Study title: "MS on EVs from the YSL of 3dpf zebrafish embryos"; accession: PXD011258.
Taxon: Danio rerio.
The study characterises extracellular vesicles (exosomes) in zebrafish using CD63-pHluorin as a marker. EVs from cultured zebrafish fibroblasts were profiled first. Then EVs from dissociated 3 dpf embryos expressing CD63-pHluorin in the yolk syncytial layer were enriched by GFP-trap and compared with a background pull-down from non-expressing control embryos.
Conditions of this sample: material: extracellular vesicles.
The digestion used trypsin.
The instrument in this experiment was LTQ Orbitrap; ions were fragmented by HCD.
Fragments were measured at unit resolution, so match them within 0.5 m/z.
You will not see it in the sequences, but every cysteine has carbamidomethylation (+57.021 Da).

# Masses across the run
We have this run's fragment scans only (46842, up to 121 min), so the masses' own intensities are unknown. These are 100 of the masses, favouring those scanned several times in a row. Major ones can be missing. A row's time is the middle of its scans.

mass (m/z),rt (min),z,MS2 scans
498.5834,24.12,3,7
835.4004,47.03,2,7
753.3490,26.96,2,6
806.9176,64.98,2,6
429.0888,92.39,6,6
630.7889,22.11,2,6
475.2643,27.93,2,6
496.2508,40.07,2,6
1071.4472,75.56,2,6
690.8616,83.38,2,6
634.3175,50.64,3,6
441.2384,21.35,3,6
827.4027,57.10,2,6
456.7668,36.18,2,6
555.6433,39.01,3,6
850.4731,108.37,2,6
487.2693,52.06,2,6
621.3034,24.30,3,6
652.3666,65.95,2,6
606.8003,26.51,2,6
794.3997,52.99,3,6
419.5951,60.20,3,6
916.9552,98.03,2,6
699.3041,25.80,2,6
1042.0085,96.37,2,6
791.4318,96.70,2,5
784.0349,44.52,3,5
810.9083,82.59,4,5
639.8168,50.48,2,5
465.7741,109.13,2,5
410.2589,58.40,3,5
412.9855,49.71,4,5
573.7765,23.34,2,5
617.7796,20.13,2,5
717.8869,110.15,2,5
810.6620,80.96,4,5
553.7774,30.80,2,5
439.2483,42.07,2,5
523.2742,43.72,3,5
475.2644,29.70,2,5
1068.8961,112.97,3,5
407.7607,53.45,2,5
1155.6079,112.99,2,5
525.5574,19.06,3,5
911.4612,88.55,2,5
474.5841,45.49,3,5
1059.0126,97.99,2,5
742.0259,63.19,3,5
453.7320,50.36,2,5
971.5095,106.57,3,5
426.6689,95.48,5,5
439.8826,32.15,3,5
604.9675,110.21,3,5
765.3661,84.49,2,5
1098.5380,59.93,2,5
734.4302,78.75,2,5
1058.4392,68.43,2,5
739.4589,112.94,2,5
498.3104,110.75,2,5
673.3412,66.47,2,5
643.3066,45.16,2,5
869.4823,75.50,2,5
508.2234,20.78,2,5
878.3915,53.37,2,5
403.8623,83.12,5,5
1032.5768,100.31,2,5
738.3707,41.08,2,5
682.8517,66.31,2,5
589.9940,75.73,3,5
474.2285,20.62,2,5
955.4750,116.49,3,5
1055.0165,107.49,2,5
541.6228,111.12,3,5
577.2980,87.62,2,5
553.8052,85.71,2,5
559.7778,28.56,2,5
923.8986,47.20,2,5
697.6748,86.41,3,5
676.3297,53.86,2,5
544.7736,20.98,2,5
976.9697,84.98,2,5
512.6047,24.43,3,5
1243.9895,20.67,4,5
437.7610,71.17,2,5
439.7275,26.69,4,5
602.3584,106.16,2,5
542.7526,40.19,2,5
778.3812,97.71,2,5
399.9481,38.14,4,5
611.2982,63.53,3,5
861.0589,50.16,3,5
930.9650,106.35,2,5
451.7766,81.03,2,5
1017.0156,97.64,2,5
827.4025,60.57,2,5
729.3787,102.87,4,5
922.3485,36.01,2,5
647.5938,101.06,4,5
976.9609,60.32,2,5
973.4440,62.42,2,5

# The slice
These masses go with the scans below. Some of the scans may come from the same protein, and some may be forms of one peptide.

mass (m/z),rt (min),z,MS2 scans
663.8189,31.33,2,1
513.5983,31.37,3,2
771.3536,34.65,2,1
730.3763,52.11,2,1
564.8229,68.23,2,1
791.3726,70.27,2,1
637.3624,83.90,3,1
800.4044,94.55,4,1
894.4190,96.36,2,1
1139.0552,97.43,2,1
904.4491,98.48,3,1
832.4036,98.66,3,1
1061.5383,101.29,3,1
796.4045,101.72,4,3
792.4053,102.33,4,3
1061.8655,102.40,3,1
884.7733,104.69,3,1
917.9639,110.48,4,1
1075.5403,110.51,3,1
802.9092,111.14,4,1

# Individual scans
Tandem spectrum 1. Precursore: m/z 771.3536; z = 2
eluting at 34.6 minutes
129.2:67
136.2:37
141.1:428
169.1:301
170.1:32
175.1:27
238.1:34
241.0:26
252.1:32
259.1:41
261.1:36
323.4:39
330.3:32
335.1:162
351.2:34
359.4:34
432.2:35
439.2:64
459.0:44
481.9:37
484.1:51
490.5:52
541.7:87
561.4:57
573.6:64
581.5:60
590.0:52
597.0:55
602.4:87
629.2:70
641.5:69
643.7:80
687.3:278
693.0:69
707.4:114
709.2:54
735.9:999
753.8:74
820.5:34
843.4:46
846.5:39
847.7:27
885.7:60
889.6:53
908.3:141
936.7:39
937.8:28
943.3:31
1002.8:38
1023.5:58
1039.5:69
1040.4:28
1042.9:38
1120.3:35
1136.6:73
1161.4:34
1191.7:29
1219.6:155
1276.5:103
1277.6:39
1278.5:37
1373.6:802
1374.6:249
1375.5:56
Annotation:
| m/z | ion |
|---|---|
| 175.1 | y1 +R |
| 335.1 | y2 +C |
| 908.3 | y8 |
| 1023.5 | y9 +D |
| 1219.6 | y11 +PV |
| 1276.5 | y12 +G |
| 1373.6 | y13 +P |
| 687.3 | y13(2+) |
| 735.9 | y14(2+) +P |
| 169.1 | b2 +AP |
| 432.2 | y3-H2O |
| 141.1 | a2 |
| 238.1 | a3 |
| 707.4 | a8 |
| 1277.6 | y12 isotope |
| 1374.6 | y13 isotope |
Call: APPGPVDTVNGSDCR, 99%

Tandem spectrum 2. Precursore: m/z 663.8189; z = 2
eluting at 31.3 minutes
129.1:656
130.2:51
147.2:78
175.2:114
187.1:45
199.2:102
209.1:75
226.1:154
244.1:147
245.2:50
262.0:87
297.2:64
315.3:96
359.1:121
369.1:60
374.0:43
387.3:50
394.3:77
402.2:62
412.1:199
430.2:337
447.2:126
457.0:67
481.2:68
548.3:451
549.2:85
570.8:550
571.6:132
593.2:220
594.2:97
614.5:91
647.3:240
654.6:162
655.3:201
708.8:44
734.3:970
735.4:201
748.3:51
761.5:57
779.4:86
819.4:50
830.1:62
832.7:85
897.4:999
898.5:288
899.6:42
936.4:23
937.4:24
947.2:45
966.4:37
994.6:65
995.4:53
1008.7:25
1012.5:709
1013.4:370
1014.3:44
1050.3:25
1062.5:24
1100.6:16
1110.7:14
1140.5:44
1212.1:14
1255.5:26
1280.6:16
Annotation:
| m/z | ion |
|---|---|
| 175.2 | y1 +R |
| 262.0 | y2 +S |
| 447.2 | y4 +AN |
| 548.3 | y5 +T |
| 647.3 | y6 +V |
| 734.3 | y7 +S |
| 897.4 | y8 +Y |
| 1012.5 | y9 +D |
| 1140.5 | y10 +K |
| 570.8 | y10(2+) |
| 1255.5 | y11 +D |
| 187.1 | b2 +AD |
| 315.3 | b3 +K |
| 430.2 | b4 +D |
| 593.2 | b5 +Y |
| 779.4 | b7 +SV |
| 244.1 | y2-H2O |
| 994.6 | y9-H2O |
| 297.2 | b3-H2O |
| 412.1 | b4-H2O |
| 761.5 | b7-H2O |
| 402.2 | a4 |
| 549.2 | y5 isotope |
| 594.2 | b5 isotope |
| 735.4 | y7 isotope |
| 898.5 | y8 isotope |
| 1013.4 | y9 isotope |
Call: ADKDYSVTANSR, 99%

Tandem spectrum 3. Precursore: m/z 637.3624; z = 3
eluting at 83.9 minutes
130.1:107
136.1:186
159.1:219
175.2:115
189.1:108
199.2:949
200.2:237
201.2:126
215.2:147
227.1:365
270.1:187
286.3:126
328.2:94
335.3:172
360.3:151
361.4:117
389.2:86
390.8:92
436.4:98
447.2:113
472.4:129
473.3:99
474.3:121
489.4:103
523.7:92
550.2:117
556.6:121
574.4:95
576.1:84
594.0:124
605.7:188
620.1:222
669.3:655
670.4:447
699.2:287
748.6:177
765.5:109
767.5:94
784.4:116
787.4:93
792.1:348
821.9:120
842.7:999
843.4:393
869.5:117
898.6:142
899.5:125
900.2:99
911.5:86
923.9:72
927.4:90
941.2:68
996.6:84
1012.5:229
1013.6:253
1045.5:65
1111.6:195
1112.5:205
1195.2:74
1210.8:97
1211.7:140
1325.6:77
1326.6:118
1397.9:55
Annotation:
| m/z | ion |
|---|---|
| 360.3 | y3 +GRK |
| 473.3 | y4 +I |
| 669.3 | y6 +PV |
| 335.3 | y6(2+) |
| 784.4 | y7 +D |
| 1111.6 | y10 +VNN |
| 1210.8 | y11 +V |
| 605.7 | y11(2+) |
| 1325.6 | y12 +D |
| 699.2 | y13(2+) +A |
| 748.6 | y14(2+) +V |
| 792.1 | y15(2+) +S |
| 842.7 | y16(2+) +T |
| 227.1 | b2 +LI |
| 328.2 | b3 +T |
| 130.1 | y1-NH3 |
| 199.2 | a2 |
| 898.6 | b9 or y8 |
| 1012.5 | y9 or b10 |
Call: LITSVADVVNNDPVIGRK, 99%

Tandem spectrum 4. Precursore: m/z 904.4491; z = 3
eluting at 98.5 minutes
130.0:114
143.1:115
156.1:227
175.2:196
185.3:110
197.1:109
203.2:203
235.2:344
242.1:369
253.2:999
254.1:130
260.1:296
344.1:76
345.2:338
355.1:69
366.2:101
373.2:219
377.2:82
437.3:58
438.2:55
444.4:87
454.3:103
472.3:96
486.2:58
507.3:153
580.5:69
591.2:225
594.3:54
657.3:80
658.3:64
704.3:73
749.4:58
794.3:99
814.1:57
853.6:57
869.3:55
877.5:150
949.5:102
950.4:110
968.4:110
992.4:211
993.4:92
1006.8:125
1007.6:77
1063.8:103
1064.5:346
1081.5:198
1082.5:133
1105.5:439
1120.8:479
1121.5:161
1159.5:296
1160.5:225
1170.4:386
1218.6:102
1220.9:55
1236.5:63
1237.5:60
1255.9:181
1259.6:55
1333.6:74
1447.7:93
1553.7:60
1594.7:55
Annotation:
| m/z | ion |
|---|---|
| 156.1 | y1 +H |
| 253.2 | y2 +P |
| 366.2 | y3 +L |
| 437.3 | y4 +A |
| 657.3 | y6 +GY |
| 949.5 | y8 +YE |
| 1159.5 | y10 +PI |
| 580.5 | y10(2+) |
| 1006.8 | y19(2+) |
| 1063.8 | y20(2+) +D |
| 1120.8 | y21(2+) +L |
| 1170.4 | y22(2+) +V |
| 203.2 | b2 +TT |
| 260.1 | b3 +G |
| 373.2 | b4 +I |
| 472.3 | b5 +V |
| 235.2 | y2-H2O |
| 242.1 | b3-H2O |
| 355.1 | b4-H2O |
| 454.3 | b5-H2O |
| 175.2 | a2 |
| 345.2 | a4 |
| 444.4 | a5 |
| 1160.5 | y10 isotope |
Call: TTGIVLDSGDGVSHNVPIYEGYALPH, 99%

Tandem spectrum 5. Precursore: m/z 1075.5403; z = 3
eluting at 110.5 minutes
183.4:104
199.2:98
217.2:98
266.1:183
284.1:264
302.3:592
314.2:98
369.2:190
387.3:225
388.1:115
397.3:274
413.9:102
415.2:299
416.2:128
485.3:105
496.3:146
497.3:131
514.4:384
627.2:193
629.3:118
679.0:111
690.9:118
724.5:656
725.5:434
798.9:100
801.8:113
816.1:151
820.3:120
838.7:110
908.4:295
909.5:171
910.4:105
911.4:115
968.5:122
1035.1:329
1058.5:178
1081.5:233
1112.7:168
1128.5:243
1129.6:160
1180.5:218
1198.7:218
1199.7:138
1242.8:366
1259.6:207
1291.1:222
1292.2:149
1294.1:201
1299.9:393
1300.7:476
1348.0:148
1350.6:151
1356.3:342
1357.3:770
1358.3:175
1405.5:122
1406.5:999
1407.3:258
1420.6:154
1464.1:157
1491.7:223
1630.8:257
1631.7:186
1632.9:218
Annotation:
| m/z | ion |
|---|---|
| 724.5 | y6 |
| 908.4 | y8 +AL |
| 1128.5 | y10 +GY |
| 629.3 | y11(2+) +E |
| 1420.6 | y12 +Y |
| 1630.8 | y14 +PI |
| 816.1 | y14(2+) |
| 1112.7 | y20(2+) |
| 1198.7 | y22(2+) +GD |
| 1356.3 | y25(2+) +LDS |
| 1405.5 | y26(2+) +V |
| 302.3 | b3 +[Acetyl]-TTG |
| 415.2 | b4 +I |
| 514.4 | b5 +V |
| 1058.5 | b11 |
| 284.1 | b3-H2O |
| 397.3 | b4-H2O |
| 496.3 | b5-H2O |
| 217.2 | a2 |
| 387.3 | a4 |
| 314.2 | y5(2+) or b6(2+) |
| 627.2 | y5 or b6 |
| 1299.9 | b25(2+) or y24(2+) |
| 909.5 | y8 isotope |
| 1129.6 | y10 isotope |
| 1631.7 | y14 isotope |
Call: [Acetyl]-TTGIVLDSGDGVSHNVPIYEGYALPHAIMR, 75%

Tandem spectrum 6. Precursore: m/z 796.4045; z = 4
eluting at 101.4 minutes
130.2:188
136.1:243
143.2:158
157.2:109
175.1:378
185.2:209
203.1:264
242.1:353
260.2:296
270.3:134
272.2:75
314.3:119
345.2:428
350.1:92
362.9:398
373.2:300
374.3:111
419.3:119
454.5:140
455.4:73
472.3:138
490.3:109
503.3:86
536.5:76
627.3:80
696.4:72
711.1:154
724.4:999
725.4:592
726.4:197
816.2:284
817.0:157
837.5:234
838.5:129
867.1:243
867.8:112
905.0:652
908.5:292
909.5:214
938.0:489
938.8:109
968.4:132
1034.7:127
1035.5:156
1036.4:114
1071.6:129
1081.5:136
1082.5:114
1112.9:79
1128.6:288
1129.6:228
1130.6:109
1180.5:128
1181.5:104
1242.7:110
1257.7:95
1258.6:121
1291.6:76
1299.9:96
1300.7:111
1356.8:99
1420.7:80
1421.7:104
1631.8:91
Compared with scan 4, the neutral mass is about 471.26 Da heavier. Recurring here: scan 4's b2, b3, b4 and b5. Moved by the same mass: that scan's y1 to 627.3 (y5 here), y2 to 724.4 (y6 here), y3 to 837.5 (y7 here), y4 to 908.5 (y8 here), y6 to 1128.6 (y10 here).
Annotation:
| m/z | ion |
|---|---|
| 175.1 | y1 +R |
| 490.3 | y4 +AIM |
| 627.3 | y5 +H |
| 314.3 | y5(2+) |
| 724.4 | y6 +P |
| 362.9 | y6(2+) |
| 837.5 | y7 +L |
| 908.5 | y8 +A |
| 1071.6 | y9 +Y |
| 536.5 | y9(2+) |
| 1128.6 | y10 +G |
| 1257.7 | y11 +E |
| 1420.7 | y12 +Y |
| 711.1 | y12(2+) |
| 1034.7 | y18(2+) |
| 1112.9 | y20(2+) +GV |
| 1299.9 | y24(2+) |
| 867.1 | y24(3+) |
| 203.1 | b2 +TT |
| 260.2 | b3 +G |
| 373.2 | b4 +I |
| 472.3 | b5 +V |
| 157.2 | y1-H2O |
| 242.1 | b3-H2O |
| 1631.8 | b17-H2O |
| 345.2 | a4 |
| 419.3 | y3 or y7(2+) |
| 136.1 | Imm-Y |
| 725.4 | y6 isotope |
| 838.5 | y7 isotope |
| 909.5 | y8 isotope |
| 1129.6 | y10 isotope |
Call: TTGIVLDSGDGVSHNVPIYEGYALPHAIMR, 99%

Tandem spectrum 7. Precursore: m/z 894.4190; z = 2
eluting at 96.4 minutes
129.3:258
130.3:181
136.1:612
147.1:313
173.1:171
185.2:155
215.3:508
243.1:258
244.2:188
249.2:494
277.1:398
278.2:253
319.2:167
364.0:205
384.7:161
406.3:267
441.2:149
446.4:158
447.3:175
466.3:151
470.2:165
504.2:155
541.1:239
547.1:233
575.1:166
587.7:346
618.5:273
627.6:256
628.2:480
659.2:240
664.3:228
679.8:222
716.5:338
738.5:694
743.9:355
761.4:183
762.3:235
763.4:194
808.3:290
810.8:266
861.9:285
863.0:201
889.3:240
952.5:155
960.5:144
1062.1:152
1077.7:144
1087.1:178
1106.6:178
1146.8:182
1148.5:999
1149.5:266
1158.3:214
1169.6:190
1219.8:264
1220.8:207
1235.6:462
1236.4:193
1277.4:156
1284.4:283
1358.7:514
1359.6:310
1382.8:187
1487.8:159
Annotation:
| m/z | ion |
|---|---|
| 147.1 | y1 +K |
| 446.4 | y3 +WI |
| 808.3 | y6 +CTT |
| 1148.5 | y9 +PEN |
| 1235.6 | y10 +S |
| 618.5 | y10(2+) |
| 1382.8 | y11 +F |
| 277.1 | b2 +YL |
| 406.3 | b3 +E |
| 243.1 | y2-NH3 |
| 249.2 | a2 |
| 952.5 | a8 |
| 1149.5 | y9 isotope |
| 1236.4 | y10 isotope |
Call: YLEFSPENCTTWIK, 99%

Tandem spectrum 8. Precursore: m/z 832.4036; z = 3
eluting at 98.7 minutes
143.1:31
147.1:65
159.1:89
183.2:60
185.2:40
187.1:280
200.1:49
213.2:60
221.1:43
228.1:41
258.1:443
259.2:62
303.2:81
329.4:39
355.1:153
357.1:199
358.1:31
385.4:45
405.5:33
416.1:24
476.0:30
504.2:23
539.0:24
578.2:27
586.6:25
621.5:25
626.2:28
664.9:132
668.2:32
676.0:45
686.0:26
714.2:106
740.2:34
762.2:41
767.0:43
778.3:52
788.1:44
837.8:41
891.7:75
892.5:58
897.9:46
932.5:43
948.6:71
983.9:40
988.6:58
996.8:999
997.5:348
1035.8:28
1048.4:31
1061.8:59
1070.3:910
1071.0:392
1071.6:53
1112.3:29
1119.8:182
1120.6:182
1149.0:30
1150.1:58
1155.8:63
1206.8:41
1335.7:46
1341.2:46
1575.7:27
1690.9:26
Annotation:
| m/z | ion |
|---|---|
| 147.1 | y1 +K |
| 303.2 | y3 +GV |
| 891.7 | y15(2+) |
| 996.8 | y17(2+) +PI |
| 664.9 | y17(3+) |
| 1070.3 | y18(2+) +F |
| 1119.8 | y19(2+) +V |
| 187.1 | b2 +DA |
| 258.1 | b3 +A |
| 357.1 | b4 +V |
| 504.2 | b5 +F |
| 1690.9 | b15 |
| 228.1 | y2-H2O |
| 159.1 | a2 |
| 358.1 | b4 isotope |
Call: DAAVFPIQVEFSRETEEEDGVK, 99%

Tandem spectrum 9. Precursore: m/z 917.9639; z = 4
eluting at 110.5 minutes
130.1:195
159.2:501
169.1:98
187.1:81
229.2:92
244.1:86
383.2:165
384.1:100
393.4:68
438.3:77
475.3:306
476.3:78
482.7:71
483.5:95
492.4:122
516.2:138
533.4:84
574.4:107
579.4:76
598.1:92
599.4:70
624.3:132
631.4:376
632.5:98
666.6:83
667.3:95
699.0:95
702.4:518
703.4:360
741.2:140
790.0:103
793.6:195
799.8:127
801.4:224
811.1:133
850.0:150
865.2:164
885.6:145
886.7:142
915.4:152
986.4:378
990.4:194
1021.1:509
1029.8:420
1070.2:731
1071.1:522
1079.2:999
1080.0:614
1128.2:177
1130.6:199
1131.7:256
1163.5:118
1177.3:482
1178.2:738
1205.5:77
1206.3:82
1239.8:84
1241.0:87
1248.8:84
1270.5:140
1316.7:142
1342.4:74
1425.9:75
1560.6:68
Annotation:
| m/z | ion |
|---|---|
| 475.3 | y4 |
| 574.4 | y5 +V |
| 631.4 | y6 +G |
| 702.4 | y7 +A |
| 801.4 | y8 +V |
| 915.4 | y9 +N |
| 1130.6 | y12 +SGA |
| 1316.7 | y13 +W |
| 492.4 | b5 |
| 579.4 | b6 +S |
| 1560.6 | b15 |
| 624.3 | b18(3+) +HGD |
| 1029.8 | b20(2+) +TS |
| 1079.2 | b21(2+) +V |
| 1177.3 | b23(2+) +PV |
| 1270.5 | b24(2+) +W |
| 1342.4 | b26(2+) +SG |
| 130.1 | y1-NH3 |
| 1070.2 | b21-H2O(2+) |
| 1425.9 | b28-H2O(2+) |
| 986.4 | y10 or y20(2+) |
| 159.2 | Imm-W |
| 476.3 | y4 isotope |
| 632.5 | y6 isotope |
Call: LGIHASSFN[Deamidated]GYILGEHGDTSVPVWSGANVAGVSLQK, 75%

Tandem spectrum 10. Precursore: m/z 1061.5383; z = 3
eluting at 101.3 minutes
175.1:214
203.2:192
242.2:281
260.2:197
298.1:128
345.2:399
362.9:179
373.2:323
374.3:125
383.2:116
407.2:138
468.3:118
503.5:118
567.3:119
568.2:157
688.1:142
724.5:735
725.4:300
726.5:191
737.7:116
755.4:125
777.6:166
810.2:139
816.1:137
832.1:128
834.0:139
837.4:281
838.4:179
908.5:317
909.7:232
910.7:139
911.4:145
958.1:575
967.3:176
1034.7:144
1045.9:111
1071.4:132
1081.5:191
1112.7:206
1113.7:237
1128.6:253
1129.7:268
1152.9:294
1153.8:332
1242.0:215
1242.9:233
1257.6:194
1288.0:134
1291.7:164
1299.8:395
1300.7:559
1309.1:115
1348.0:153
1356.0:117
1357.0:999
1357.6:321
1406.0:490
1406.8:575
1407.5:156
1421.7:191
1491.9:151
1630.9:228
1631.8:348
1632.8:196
The same neutral mass as scan 6, in a different charge state and at about the same time. Recurring here: scan 6's y7, y8, y9, y10, y11, y18(2+), y20(2+) and y24(2+).
Annotation:
| m/z | ion |
|---|---|
| 175.1 | y1 +R |
| 724.5 | y6 |
| 362.9 | y6(2+) |
| 837.4 | y7 +L |
| 908.5 | y8 +A |
| 1071.4 | y9 +Y |
| 1128.6 | y10 +G |
| 1257.6 | y11 +E |
| 1630.9 | y14 +PIY |
| 816.1 | y14(2+) |
| 1034.7 | y18(2+) |
| 1112.7 | y20(2+) +GV |
| 1242.0 | y23(2+) +SGD |
| 1299.8 | y24(2+) +D |
| 1356.0 | y25(2+) +L |
| 1406.0 | y26(2+) +V |
| 203.2 | b2 +TT |
| 260.2 | b3 +G |
| 373.2 | b4 +I |
| 242.2 | b3-H2O |
| 567.3 | b6-H2O |
| 1631.8 | b17-H2O |
| 345.2 | a4 |
| 725.4 | y6 isotope |
| 838.4 | y7 isotope |
| 909.7 | y8 isotope |
| 1632.8 | b17-H2O isotope |
Call: TTGIVLDSGDGVSHNVPIYEGYALPHAIMR, 99%

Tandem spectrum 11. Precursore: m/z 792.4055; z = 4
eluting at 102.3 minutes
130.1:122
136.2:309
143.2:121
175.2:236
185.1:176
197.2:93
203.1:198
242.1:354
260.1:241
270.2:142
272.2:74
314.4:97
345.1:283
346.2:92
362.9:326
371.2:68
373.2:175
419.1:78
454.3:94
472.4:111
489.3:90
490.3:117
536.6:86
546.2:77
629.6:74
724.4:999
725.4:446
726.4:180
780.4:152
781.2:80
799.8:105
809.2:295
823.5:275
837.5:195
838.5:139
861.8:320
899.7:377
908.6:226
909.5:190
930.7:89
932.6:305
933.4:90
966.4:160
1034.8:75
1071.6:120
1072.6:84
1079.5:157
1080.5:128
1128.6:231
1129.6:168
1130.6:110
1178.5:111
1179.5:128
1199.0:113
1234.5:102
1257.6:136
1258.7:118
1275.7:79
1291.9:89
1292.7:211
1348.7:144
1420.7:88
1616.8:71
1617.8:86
Annotation:
| m/z | ion |
|---|---|
| 175.2 | y1 +R |
| 490.3 | y4 +AIM |
| 314.4 | y5(2+) +H |
| 724.4 | y6 +P |
| 362.9 | y6(2+) |
| 837.5 | y7 +L |
| 908.6 | y8 +A |
| 1071.6 | y9 +Y |
| 536.6 | y9(2+) |
| 1128.6 | y10 +G |
| 1257.6 | y11 +E |
| 629.6 | y11(2+) |
| 1420.7 | y12 +Y |
| 1616.8 | y14 +PV |
| 809.2 | y14(2+) |
| 1034.8 | y18(2+) |
| 780.4 | y21(3+) +DGV |
| 1199.0 | y22(2+) +G |
| 1234.5 | y23(2+) +A |
| 1291.9 | y24(2+) +D |
| 861.8 | y24(3+) |
| 203.1 | b2 +TT |
| 260.1 | b3 +G |
| 373.2 | b4 +I |
| 185.1 | b2-H2O |
| 242.1 | b3-H2O |
| 454.3 | b5-H2O |
| 136.2 | Imm-Y |
| 725.4 | y6 isotope |
| 1072.6 | y9 isotope |
| 1129.6 | y10 isotope |
| 1258.7 | y11 isotope |
| 1617.8 | y14 isotope |
Call: TTGIVLDAGDGVTHNVPVYEGYALPHAIMR, 99%

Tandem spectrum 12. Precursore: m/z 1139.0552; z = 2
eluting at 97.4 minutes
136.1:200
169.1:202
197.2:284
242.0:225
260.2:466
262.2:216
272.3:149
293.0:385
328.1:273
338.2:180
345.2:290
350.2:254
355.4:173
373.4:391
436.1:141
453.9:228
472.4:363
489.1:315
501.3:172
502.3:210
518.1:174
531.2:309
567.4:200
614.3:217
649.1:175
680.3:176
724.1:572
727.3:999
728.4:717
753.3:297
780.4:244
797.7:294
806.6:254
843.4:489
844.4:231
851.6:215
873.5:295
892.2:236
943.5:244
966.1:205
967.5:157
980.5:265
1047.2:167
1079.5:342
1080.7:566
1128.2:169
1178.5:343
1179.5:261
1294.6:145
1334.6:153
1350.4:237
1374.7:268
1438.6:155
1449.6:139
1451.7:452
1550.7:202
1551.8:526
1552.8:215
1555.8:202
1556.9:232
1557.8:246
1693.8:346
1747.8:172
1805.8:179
Relative to scan 11, this peptide measures about 889.50 Da lighter. Recurring here: that scan's b3 and b4. Moved by the same mass: scan 11's y12 to 531.2 (y4 here), y14 to 727.3 (y6 here).
Annotation:
| m/z | ion |
|---|---|
| 531.2 | y4 |
| 727.3 | y6 +PV |
| 1178.5 | y10 |
| 1334.6 | y12 +GV |
| 1449.6 | y13 +D |
| 1805.8 | y17 |
| 260.2 | b3 +TTG |
| 373.4 | b4 +I |
| 472.4 | b5 +V |
| 943.5 | b10 |
| 1451.7 | b15 |
| 1550.7 | b16 +V |
| 350.2 | y3-H2O |
| 780.4 | y15-H2O(2+) |
| 1079.5 | y21-H2O(2+) |
| 242.0 | b3-H2O |
| 567.4 | b6-H2O |
| 753.3 | b8-H2O |
| 345.2 | a4 |
| 136.1 | Imm-Y |
| 1179.5 | y10 isotope |
Call: TTGIVLDAGDGVTHNVPVYEGY, 90%

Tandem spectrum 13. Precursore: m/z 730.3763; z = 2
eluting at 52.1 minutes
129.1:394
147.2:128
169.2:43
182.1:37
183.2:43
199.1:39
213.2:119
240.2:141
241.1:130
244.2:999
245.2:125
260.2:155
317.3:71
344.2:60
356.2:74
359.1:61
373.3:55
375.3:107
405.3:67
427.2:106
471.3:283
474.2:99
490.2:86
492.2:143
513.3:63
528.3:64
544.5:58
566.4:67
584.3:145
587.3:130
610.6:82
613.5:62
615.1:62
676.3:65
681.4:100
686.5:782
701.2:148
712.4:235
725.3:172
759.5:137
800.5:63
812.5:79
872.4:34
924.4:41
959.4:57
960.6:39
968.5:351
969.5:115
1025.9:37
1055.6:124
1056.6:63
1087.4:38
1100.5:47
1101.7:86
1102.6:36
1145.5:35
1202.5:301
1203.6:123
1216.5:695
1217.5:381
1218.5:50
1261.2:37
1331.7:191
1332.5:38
Annotation:
| m/z | ion |
|---|---|
| 147.2 | y1 +K |
| 244.2 | y2 +P |
| 359.1 | y3 +D |
| 587.3 | y5 +LD |
| 701.2 | y6 +N |
| 800.5 | y7 +V |
| 968.5 | y9 +PA |
| 1055.6 | y10 +S |
| 528.3 | y10(2+) |
| 1202.5 | y11 +F |
| 1331.7 | y12 +E |
| 405.3 | b3 +KEF |
| 492.2 | b4 +S |
| 759.5 | b7 +PAV |
| 1101.7 | b10 +NLD |
| 1216.5 | b11 +D |
| 129.1 | y1-H2O |
| 427.2 | y8-H2O(2+) |
| 240.2 | b2-H2O |
| 474.2 | y4 or b4-H2O |
| 969.5 | y9 isotope |
| 1056.6 | y10 isotope |
| 1102.6 | b10 isotope |
| 1203.6 | y11 isotope |
| 1217.5 | b11 isotope |
| 1332.5 | y12 isotope |
Call: KEFSPAVNLDDPK, 99%

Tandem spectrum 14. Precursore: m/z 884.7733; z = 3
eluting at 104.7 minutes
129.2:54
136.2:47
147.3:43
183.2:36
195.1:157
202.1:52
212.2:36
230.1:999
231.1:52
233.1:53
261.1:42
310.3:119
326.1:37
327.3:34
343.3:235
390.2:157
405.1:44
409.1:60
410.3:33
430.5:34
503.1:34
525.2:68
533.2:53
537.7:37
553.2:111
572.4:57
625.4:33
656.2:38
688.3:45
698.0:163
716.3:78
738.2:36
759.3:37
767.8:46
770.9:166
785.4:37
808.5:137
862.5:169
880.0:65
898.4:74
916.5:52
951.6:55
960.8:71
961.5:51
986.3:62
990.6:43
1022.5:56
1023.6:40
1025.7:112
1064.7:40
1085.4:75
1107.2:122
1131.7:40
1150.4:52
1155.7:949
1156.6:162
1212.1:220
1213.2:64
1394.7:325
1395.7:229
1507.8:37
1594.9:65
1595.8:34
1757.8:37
Annotation:
| m/z | ion |
|---|---|
| 147.3 | y1 +K |
| 310.3 | y2 +Y |
| 862.5 | y7 |
| 990.6 | y8 +K |
| 1394.7 | y11 +PFC |
| 698.0 | y11(2+) |
| 1507.8 | y12 +L |
| 1594.9 | y13 +S |
| 1757.8 | y14 +Y |
| 961.5 | y15(2+) +Y |
| 1025.7 | y16(2+) +E |
| 1107.2 | y17(2+) +Y |
| 1155.7 | y18(2+) +P |
| 770.9 | y18(3+) |
| 1212.1 | y19(2+) +L |
| 808.5 | y19(3+) |
| 230.1 | b2 +TQ |
| 343.3 | b3 +L |
| 326.1 | b3-NH3 |
| 202.1 | a2 |
| 136.2 | Imm-Y |
| 1395.7 | y11 isotope |
| 1595.8 | y13 isotope |
Call: TQLPYEYYSLPFCKPENIVYK, 99%

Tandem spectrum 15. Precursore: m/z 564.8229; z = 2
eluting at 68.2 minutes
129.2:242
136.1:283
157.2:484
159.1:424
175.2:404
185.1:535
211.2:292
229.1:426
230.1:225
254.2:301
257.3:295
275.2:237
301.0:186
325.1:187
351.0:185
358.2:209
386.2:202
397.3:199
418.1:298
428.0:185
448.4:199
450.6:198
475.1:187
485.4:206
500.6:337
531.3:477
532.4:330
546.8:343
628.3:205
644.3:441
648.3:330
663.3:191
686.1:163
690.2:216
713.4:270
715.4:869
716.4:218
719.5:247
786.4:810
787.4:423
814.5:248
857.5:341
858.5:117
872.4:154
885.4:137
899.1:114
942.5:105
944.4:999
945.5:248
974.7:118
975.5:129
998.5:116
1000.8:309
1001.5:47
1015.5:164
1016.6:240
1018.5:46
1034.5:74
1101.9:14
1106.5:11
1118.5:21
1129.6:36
Annotation:
| m/z | ion |
|---|---|
| 175.2 | y1 +R |
| 418.1 | y3 +QD |
| 531.3 | y4 +L |
| 644.3 | y5 +L |
| 715.4 | y6 +A |
| 358.2 | y6(2+) |
| 786.4 | y7 +A |
| 857.5 | y8 +A |
| 944.4 | y9 +S |
| 1015.5 | y10 +A |
| 185.1 | b2 +LA |
| 485.4 | b6 |
| 998.5 | y10-NH3 |
| 254.2 | b3-H2O |
| 325.1 | b4-H2O |
| 157.2 | a2 |
| 716.4 | y6 isotope |
| 787.4 | y7 isotope |
| 858.5 | y8 isotope |
| 945.5 | y9 isotope |
Call: LASAAALLQDR, 99%

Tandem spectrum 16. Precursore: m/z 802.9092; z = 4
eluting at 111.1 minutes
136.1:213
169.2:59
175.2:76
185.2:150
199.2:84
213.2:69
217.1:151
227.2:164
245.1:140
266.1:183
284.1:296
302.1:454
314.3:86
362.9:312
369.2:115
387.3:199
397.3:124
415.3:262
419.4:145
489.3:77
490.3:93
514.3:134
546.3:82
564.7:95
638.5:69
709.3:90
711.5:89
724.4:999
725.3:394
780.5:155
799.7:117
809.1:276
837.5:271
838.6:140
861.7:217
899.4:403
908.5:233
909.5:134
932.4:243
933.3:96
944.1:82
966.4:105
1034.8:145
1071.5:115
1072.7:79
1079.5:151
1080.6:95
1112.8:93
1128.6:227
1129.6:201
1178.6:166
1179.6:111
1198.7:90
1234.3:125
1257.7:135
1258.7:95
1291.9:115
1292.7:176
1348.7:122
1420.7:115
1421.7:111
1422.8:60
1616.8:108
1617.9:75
Against scan 11, the neutral mass is about 42.01 Da heavier. Recurring here: scan 11's y11, y12, y14, y14(2+), y18(2+), y21(3+), y22(2+) and y24(3+). Moved by the same mass: that scan's b2 to 245.1, b3 to 302.1, b4 to 415.3.
Annotation:
| m/z | ion |
|---|---|
| 175.2 | y1 +R |
| 490.3 | y4 +AIM |
| 724.4 | y6 +PH |
| 362.9 | y6(2+) |
| 837.5 | y7 +L |
| 908.5 | y8 +A |
| 1071.5 | y9 +Y |
| 1128.6 | y10 +G |
| 564.7 | y10(2+) |
| 1257.7 | y11 +E |
| 1420.7 | y12 +Y |
| 1616.8 | y14 +PV |
| 809.1 | y14(2+) |
| 1034.8 | y18(2+) |
| 1112.8 | y20(2+) +GV |
| 780.5 | y21(3+) +D |
| 1198.7 | y22(2+) +G |
| 799.7 | y22(3+) |
| 861.7 | y24(3+) +DA |
| 899.4 | y25(3+) +L |
| 932.4 | y26(3+) +V |
| 245.1 | b2 +[Acetyl]-TT |
| 302.1 | b3 +G |
| 415.3 | b4 +I |
| 514.3 | b5 +V |
| 227.2 | b2-H2O |
| 284.1 | b3-H2O |
| 397.3 | b4-H2O |
| 217.1 | a2 |
| 314.3 | y5(2+) or b6(2+) |
| 419.4 | y7(2+) or y3 |
| 1234.3 | y23(2+) or b24-H2O(2+) |
| 1291.9 | y24(2+) or b25(2+) |
| 136.1 | Imm-Y |
| 725.3 | y6 isotope |
| 838.6 | y7 isotope |
| 909.5 | y8 isotope |
| 1129.6 | y10 isotope |
| 1258.7 | y11 isotope |
| 1421.7 | y12 isotope |
| 1617.9 | y14 isotope |
Call: [Acetyl]-TTGIVLDAGDGVTHNVPVYEGYALPHAIMR, 85%

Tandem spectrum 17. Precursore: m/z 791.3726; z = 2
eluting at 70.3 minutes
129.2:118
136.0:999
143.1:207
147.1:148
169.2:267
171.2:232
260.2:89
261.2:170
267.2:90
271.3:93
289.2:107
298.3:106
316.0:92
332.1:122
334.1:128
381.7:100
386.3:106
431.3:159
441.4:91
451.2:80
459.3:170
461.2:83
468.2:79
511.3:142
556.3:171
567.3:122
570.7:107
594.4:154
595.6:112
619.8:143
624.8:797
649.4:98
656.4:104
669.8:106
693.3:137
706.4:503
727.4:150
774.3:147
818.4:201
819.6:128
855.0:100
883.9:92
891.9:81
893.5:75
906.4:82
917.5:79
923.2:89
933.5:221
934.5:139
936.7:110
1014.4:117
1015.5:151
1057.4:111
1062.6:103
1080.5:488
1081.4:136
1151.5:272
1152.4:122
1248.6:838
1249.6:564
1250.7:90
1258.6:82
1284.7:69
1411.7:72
Annotation:
| m/z | ion |
|---|---|
| 147.1 | y1 +K |
| 261.2 | y2 +N |
| 459.3 | y4 +PT |
| 818.4 | y7 +MNN |
| 933.5 | y8 +D |
| 1080.5 | y9 +F |
| 1151.5 | y10 +A |
| 1248.6 | y11 +P |
| 624.8 | y11(2+) |
| 1411.7 | y12 +Y |
| 706.4 | y12(2+) |
| 171.2 | b2 +AV |
| 334.1 | b3 +Y |
| 431.3 | b4 +P |
| 649.4 | b6 +AF |
| 129.2 | y1-H2O |
| 556.3 | y5-NH3 |
| 143.1 | a2 |
| 136.0 | Imm-Y |
| 934.5 | y8 isotope |
| 1081.4 | y9 isotope |
| 1152.4 | y10 isotope |
| 1249.6 | y11 isotope |
Call: AVYPAFDMNNPTNK, 99%

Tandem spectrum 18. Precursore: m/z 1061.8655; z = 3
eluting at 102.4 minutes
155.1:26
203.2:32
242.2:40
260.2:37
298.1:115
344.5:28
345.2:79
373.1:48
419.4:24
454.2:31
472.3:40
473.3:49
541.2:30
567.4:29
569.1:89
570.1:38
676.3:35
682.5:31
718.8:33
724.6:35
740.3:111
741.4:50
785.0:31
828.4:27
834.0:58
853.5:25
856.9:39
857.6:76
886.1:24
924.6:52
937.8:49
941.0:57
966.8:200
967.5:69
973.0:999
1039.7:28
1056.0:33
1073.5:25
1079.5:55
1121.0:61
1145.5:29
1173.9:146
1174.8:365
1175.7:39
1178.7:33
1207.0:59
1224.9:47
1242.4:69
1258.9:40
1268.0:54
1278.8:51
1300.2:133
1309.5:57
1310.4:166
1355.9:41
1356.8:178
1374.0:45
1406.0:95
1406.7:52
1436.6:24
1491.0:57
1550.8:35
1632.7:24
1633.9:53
Relative to scan 11, the neutral mass is about 16.98 Da heavier. The peaks in common include that scan's b2, b3 and b4. Shifted by that mass, divided by the ion's charge: that scan's y22(2+) to 1207.0, y24(2+) to 1300.2.
Annotation:
| m/z | ion |
|---|---|
| 740.3 | y6 |
| 853.5 | y7 +L |
| 924.6 | y8 +A |
| 1436.6 | y12 |
| 1632.7 | y14 +PV |
| 1121.0 | y20(2+) |
| 1178.7 | y21(2+) +D |
| 1207.0 | y22(2+) +G |
| 1300.2 | y24(2+) +DA |
| 1356.8 | y25(2+) +L |
| 1406.0 | y26(2+) +V |
| 203.2 | b2 +TT |
| 260.2 | b3 +G |
| 373.1 | b4 +I |
| 472.3 | b5 +V |
| 828.4 | b9 |
| 242.2 | b3-H2O |
| 454.2 | b5-H2O |
| 567.4 | b6-H2O |
| 682.5 | b7-H2O |
| 1056.0 | precursor-H2O(3+) |
| 741.4 | y6 isotope |
Call: TTGIVLDAGDGVTHN[Deamidated]VPVYEGYALPHAIM[Oxidation]R, 50%; alternatively TTGIVLDAGDGVTHN[Deamidated]VPVYEGYALP[Oxidation]HAIMR, 5%

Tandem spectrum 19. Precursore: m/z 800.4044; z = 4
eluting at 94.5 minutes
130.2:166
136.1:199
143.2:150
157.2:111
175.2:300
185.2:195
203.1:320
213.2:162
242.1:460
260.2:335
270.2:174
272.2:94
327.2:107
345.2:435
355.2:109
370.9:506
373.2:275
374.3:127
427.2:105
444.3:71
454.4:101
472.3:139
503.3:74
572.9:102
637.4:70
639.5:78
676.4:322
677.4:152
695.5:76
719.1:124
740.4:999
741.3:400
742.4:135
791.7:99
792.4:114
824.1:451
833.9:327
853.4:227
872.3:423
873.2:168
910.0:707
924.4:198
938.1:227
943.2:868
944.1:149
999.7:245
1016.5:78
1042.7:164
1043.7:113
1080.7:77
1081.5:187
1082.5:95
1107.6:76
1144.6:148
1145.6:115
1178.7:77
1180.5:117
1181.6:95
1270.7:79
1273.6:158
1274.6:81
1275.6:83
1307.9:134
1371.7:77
Relative to scan 10, the neutral mass is about 16.00 Da heavier. The peaks in common include that scan's b2, b3, b4 and y1. Shifted by that mass, divided by the ion's charge: that scan's y6 to 740.4, y6(2+) to 370.9, y7 to 853.4, y8 to 924.4, y10 to 1144.6.
Annotation:
| m/z | ion |
|---|---|
| 175.2 | y1 +R |
| 740.4 | y6 |
| 370.9 | y6(2+) |
| 853.4 | y7 +L |
| 427.2 | y7(2+) |
| 924.4 | y8 +A |
| 1144.6 | y10 +GY |
| 572.9 | y10(2+) |
| 1273.6 | y11 +E |
| 637.4 | y11(2+) |
| 824.1 | y14(2+) +PIY |
| 1042.7 | y18(2+) |
| 695.5 | y18(3+) |
| 833.9 | y23(3+) |
| 1307.9 | y24(2+) +D |
| 872.3 | y24(3+) |
| 910.0 | y25(3+) +L |
| 943.2 | y26(3+) +V |
| 203.1 | b2 +TT |
| 260.2 | b3 +G |
| 373.2 | b4 +I |
| 472.3 | b5 +V |
| 1016.5 | b11 |
| 157.2 | y1-H2O |
| 185.2 | b2-H2O |
| 242.1 | b3-H2O |
| 355.2 | b4-H2O |
| 345.2 | a4 |
| 444.3 | a5 |
| 719.1 | y12(2+) or b15-NH3(2+) |
| 136.1 | Imm-Y |
| 741.3 | y6 isotope |
| 1145.6 | y10 isotope |
| 1274.6 | y11 isotope |
Call: TTGIVLDSGDGVSHNVPIYEGYALPHAIM[Oxidation]R, 98%

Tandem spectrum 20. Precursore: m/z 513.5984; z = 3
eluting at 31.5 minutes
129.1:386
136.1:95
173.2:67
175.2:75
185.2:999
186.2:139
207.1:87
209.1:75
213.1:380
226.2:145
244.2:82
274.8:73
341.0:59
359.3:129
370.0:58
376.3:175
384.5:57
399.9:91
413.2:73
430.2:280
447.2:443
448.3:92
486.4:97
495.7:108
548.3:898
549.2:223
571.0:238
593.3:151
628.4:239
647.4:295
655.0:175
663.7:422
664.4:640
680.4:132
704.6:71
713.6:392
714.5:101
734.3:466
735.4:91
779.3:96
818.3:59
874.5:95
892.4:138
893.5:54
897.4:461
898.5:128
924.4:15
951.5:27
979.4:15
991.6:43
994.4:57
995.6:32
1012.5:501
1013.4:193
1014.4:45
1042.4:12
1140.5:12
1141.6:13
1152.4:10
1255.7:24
Against scan 2, the neutral mass is about 212.15 Da heavier. The peaks in common include that scan's y5, y6, y7, y8, y9, y10, y10(2+) and y11. Shifted by that mass: that scan's b7 to 991.6 (b9 here).
Annotation:
| m/z | ion |
|---|---|
| 175.2 | y1 +R |
| 376.3 | y3 +NS |
| 447.2 | y4 +A |
| 548.3 | y5 +T |
| 274.8 | y5(2+) |
| 647.4 | y6 +V |
| 734.3 | y7 +S |
| 897.4 | y8 +Y |
| 1012.5 | y9 +D |
| 1140.5 | y10 +K |
| 571.0 | y10(2+) |
| 1255.7 | y11 +D |
| 628.4 | y11(2+) |
| 663.7 | y12(2+) +A |
| 713.6 | y13(2+) +V |
| 213.1 | b2 +IV |
| 892.4 | b8 |
| 991.6 | b9 +V |
| 244.2 | y2-H2O |
| 430.2 | y4-NH3 |
| 994.4 | y9-H2O |
| 655.0 | y12-H2O(2+) |
| 874.5 | b8-H2O |
| 185.2 | a2 |
| 136.1 | Imm-Y |
| 448.3 | y4 isotope |
| 549.2 | y5 isotope |
| 735.4 | y7 isotope |
| 893.5 | b8 isotope |
| 898.5 | y8 isotope |
| 1013.4 | y9 isotope |
Call: IVADKDYSVTANSR, 99%

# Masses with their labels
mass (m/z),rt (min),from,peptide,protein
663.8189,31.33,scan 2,ADKDYSVTANSR,ldhba
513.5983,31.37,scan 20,IVADKDYSVTANSR,ldhba
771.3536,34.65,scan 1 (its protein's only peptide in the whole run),APPGPVDTVNGSDCR,cspg5a (rests on one peptide)
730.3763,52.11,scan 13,KEFSPAVNLDDPK,lmf2b
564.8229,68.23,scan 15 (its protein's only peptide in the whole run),LASAAALLQDR,trmt6 (rests on one peptide)
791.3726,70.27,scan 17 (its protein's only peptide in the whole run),AVYPAFDMNNPTNK,ankha (rests on one peptide)
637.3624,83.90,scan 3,LITSVADVVNNDPVIGRK,pygl
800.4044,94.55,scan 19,TTGIVLDSGDGVSHNVPIYEGYALPHAIM[Oxidation]R,a variant or close relative of actba
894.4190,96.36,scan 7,YLEFSPENCTTWIK,crnkl1
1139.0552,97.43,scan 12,TTGIVLDAGDGVTHNVPVYEGY,a variant or close relative of actba
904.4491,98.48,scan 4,TTGIVLDSGDGVSHNVPIYEGYALPH,a variant or close relative of actba
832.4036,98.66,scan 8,DAAVFPIQVEFSRETEEEDGVK,hyou1
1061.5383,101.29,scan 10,TTGIVLDSGDGVSHNVPIYEGYALPHAIMR,a variant or close relative of actba
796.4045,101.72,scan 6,TTGIVLDSGDGVSHNVPIYEGYALPHAIMR,a variant or close relative of actba
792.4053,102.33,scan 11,TTGIVLDAGDGVTHNVPVYEGYALPHAIMR,a variant or close relative of actba
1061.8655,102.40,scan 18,TTGIVLDAGDGVTHN[Deamidated]VPVYEGYALPHAIM[Oxidation]R (uncertain),"a variant or close relative of actba, if the peptide is right"
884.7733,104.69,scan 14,TQLPYEYYSLPFCKPENIVYK,tm9sf4
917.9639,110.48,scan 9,LGIHASSFN[Deamidated]GYILGEHGDTSVPVWSGANVAGVSLQK (uncertain),"ldhba, if the peptide is right"
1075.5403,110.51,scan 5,[Acetyl]-TTGIVLDSGDGVSHNVPIYEGYALPHAIMR (uncertain),"a variant or close relative of actba, if the peptide is right"
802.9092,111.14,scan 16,[Acetyl]-TTGIVLDAGDGVTHNVPVYEGYALPHAIMR,a variant or close relative of actba

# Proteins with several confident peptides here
- Scans 2 and 20: 2 peptides of L-lactate dehydrogenase B-A chain (ldhba, Q9PVK4). These scans cover residues 78-91 of its 334 residues. Scan 9 may belong here too.
- Scans 4, 6, 10, 11, 12, 16 and 19: 4 peptides of Actin, cytoplasmic 1 (actba, Q7ZVI7) or of its close relatives. Scans 5 and 18 may belong here too.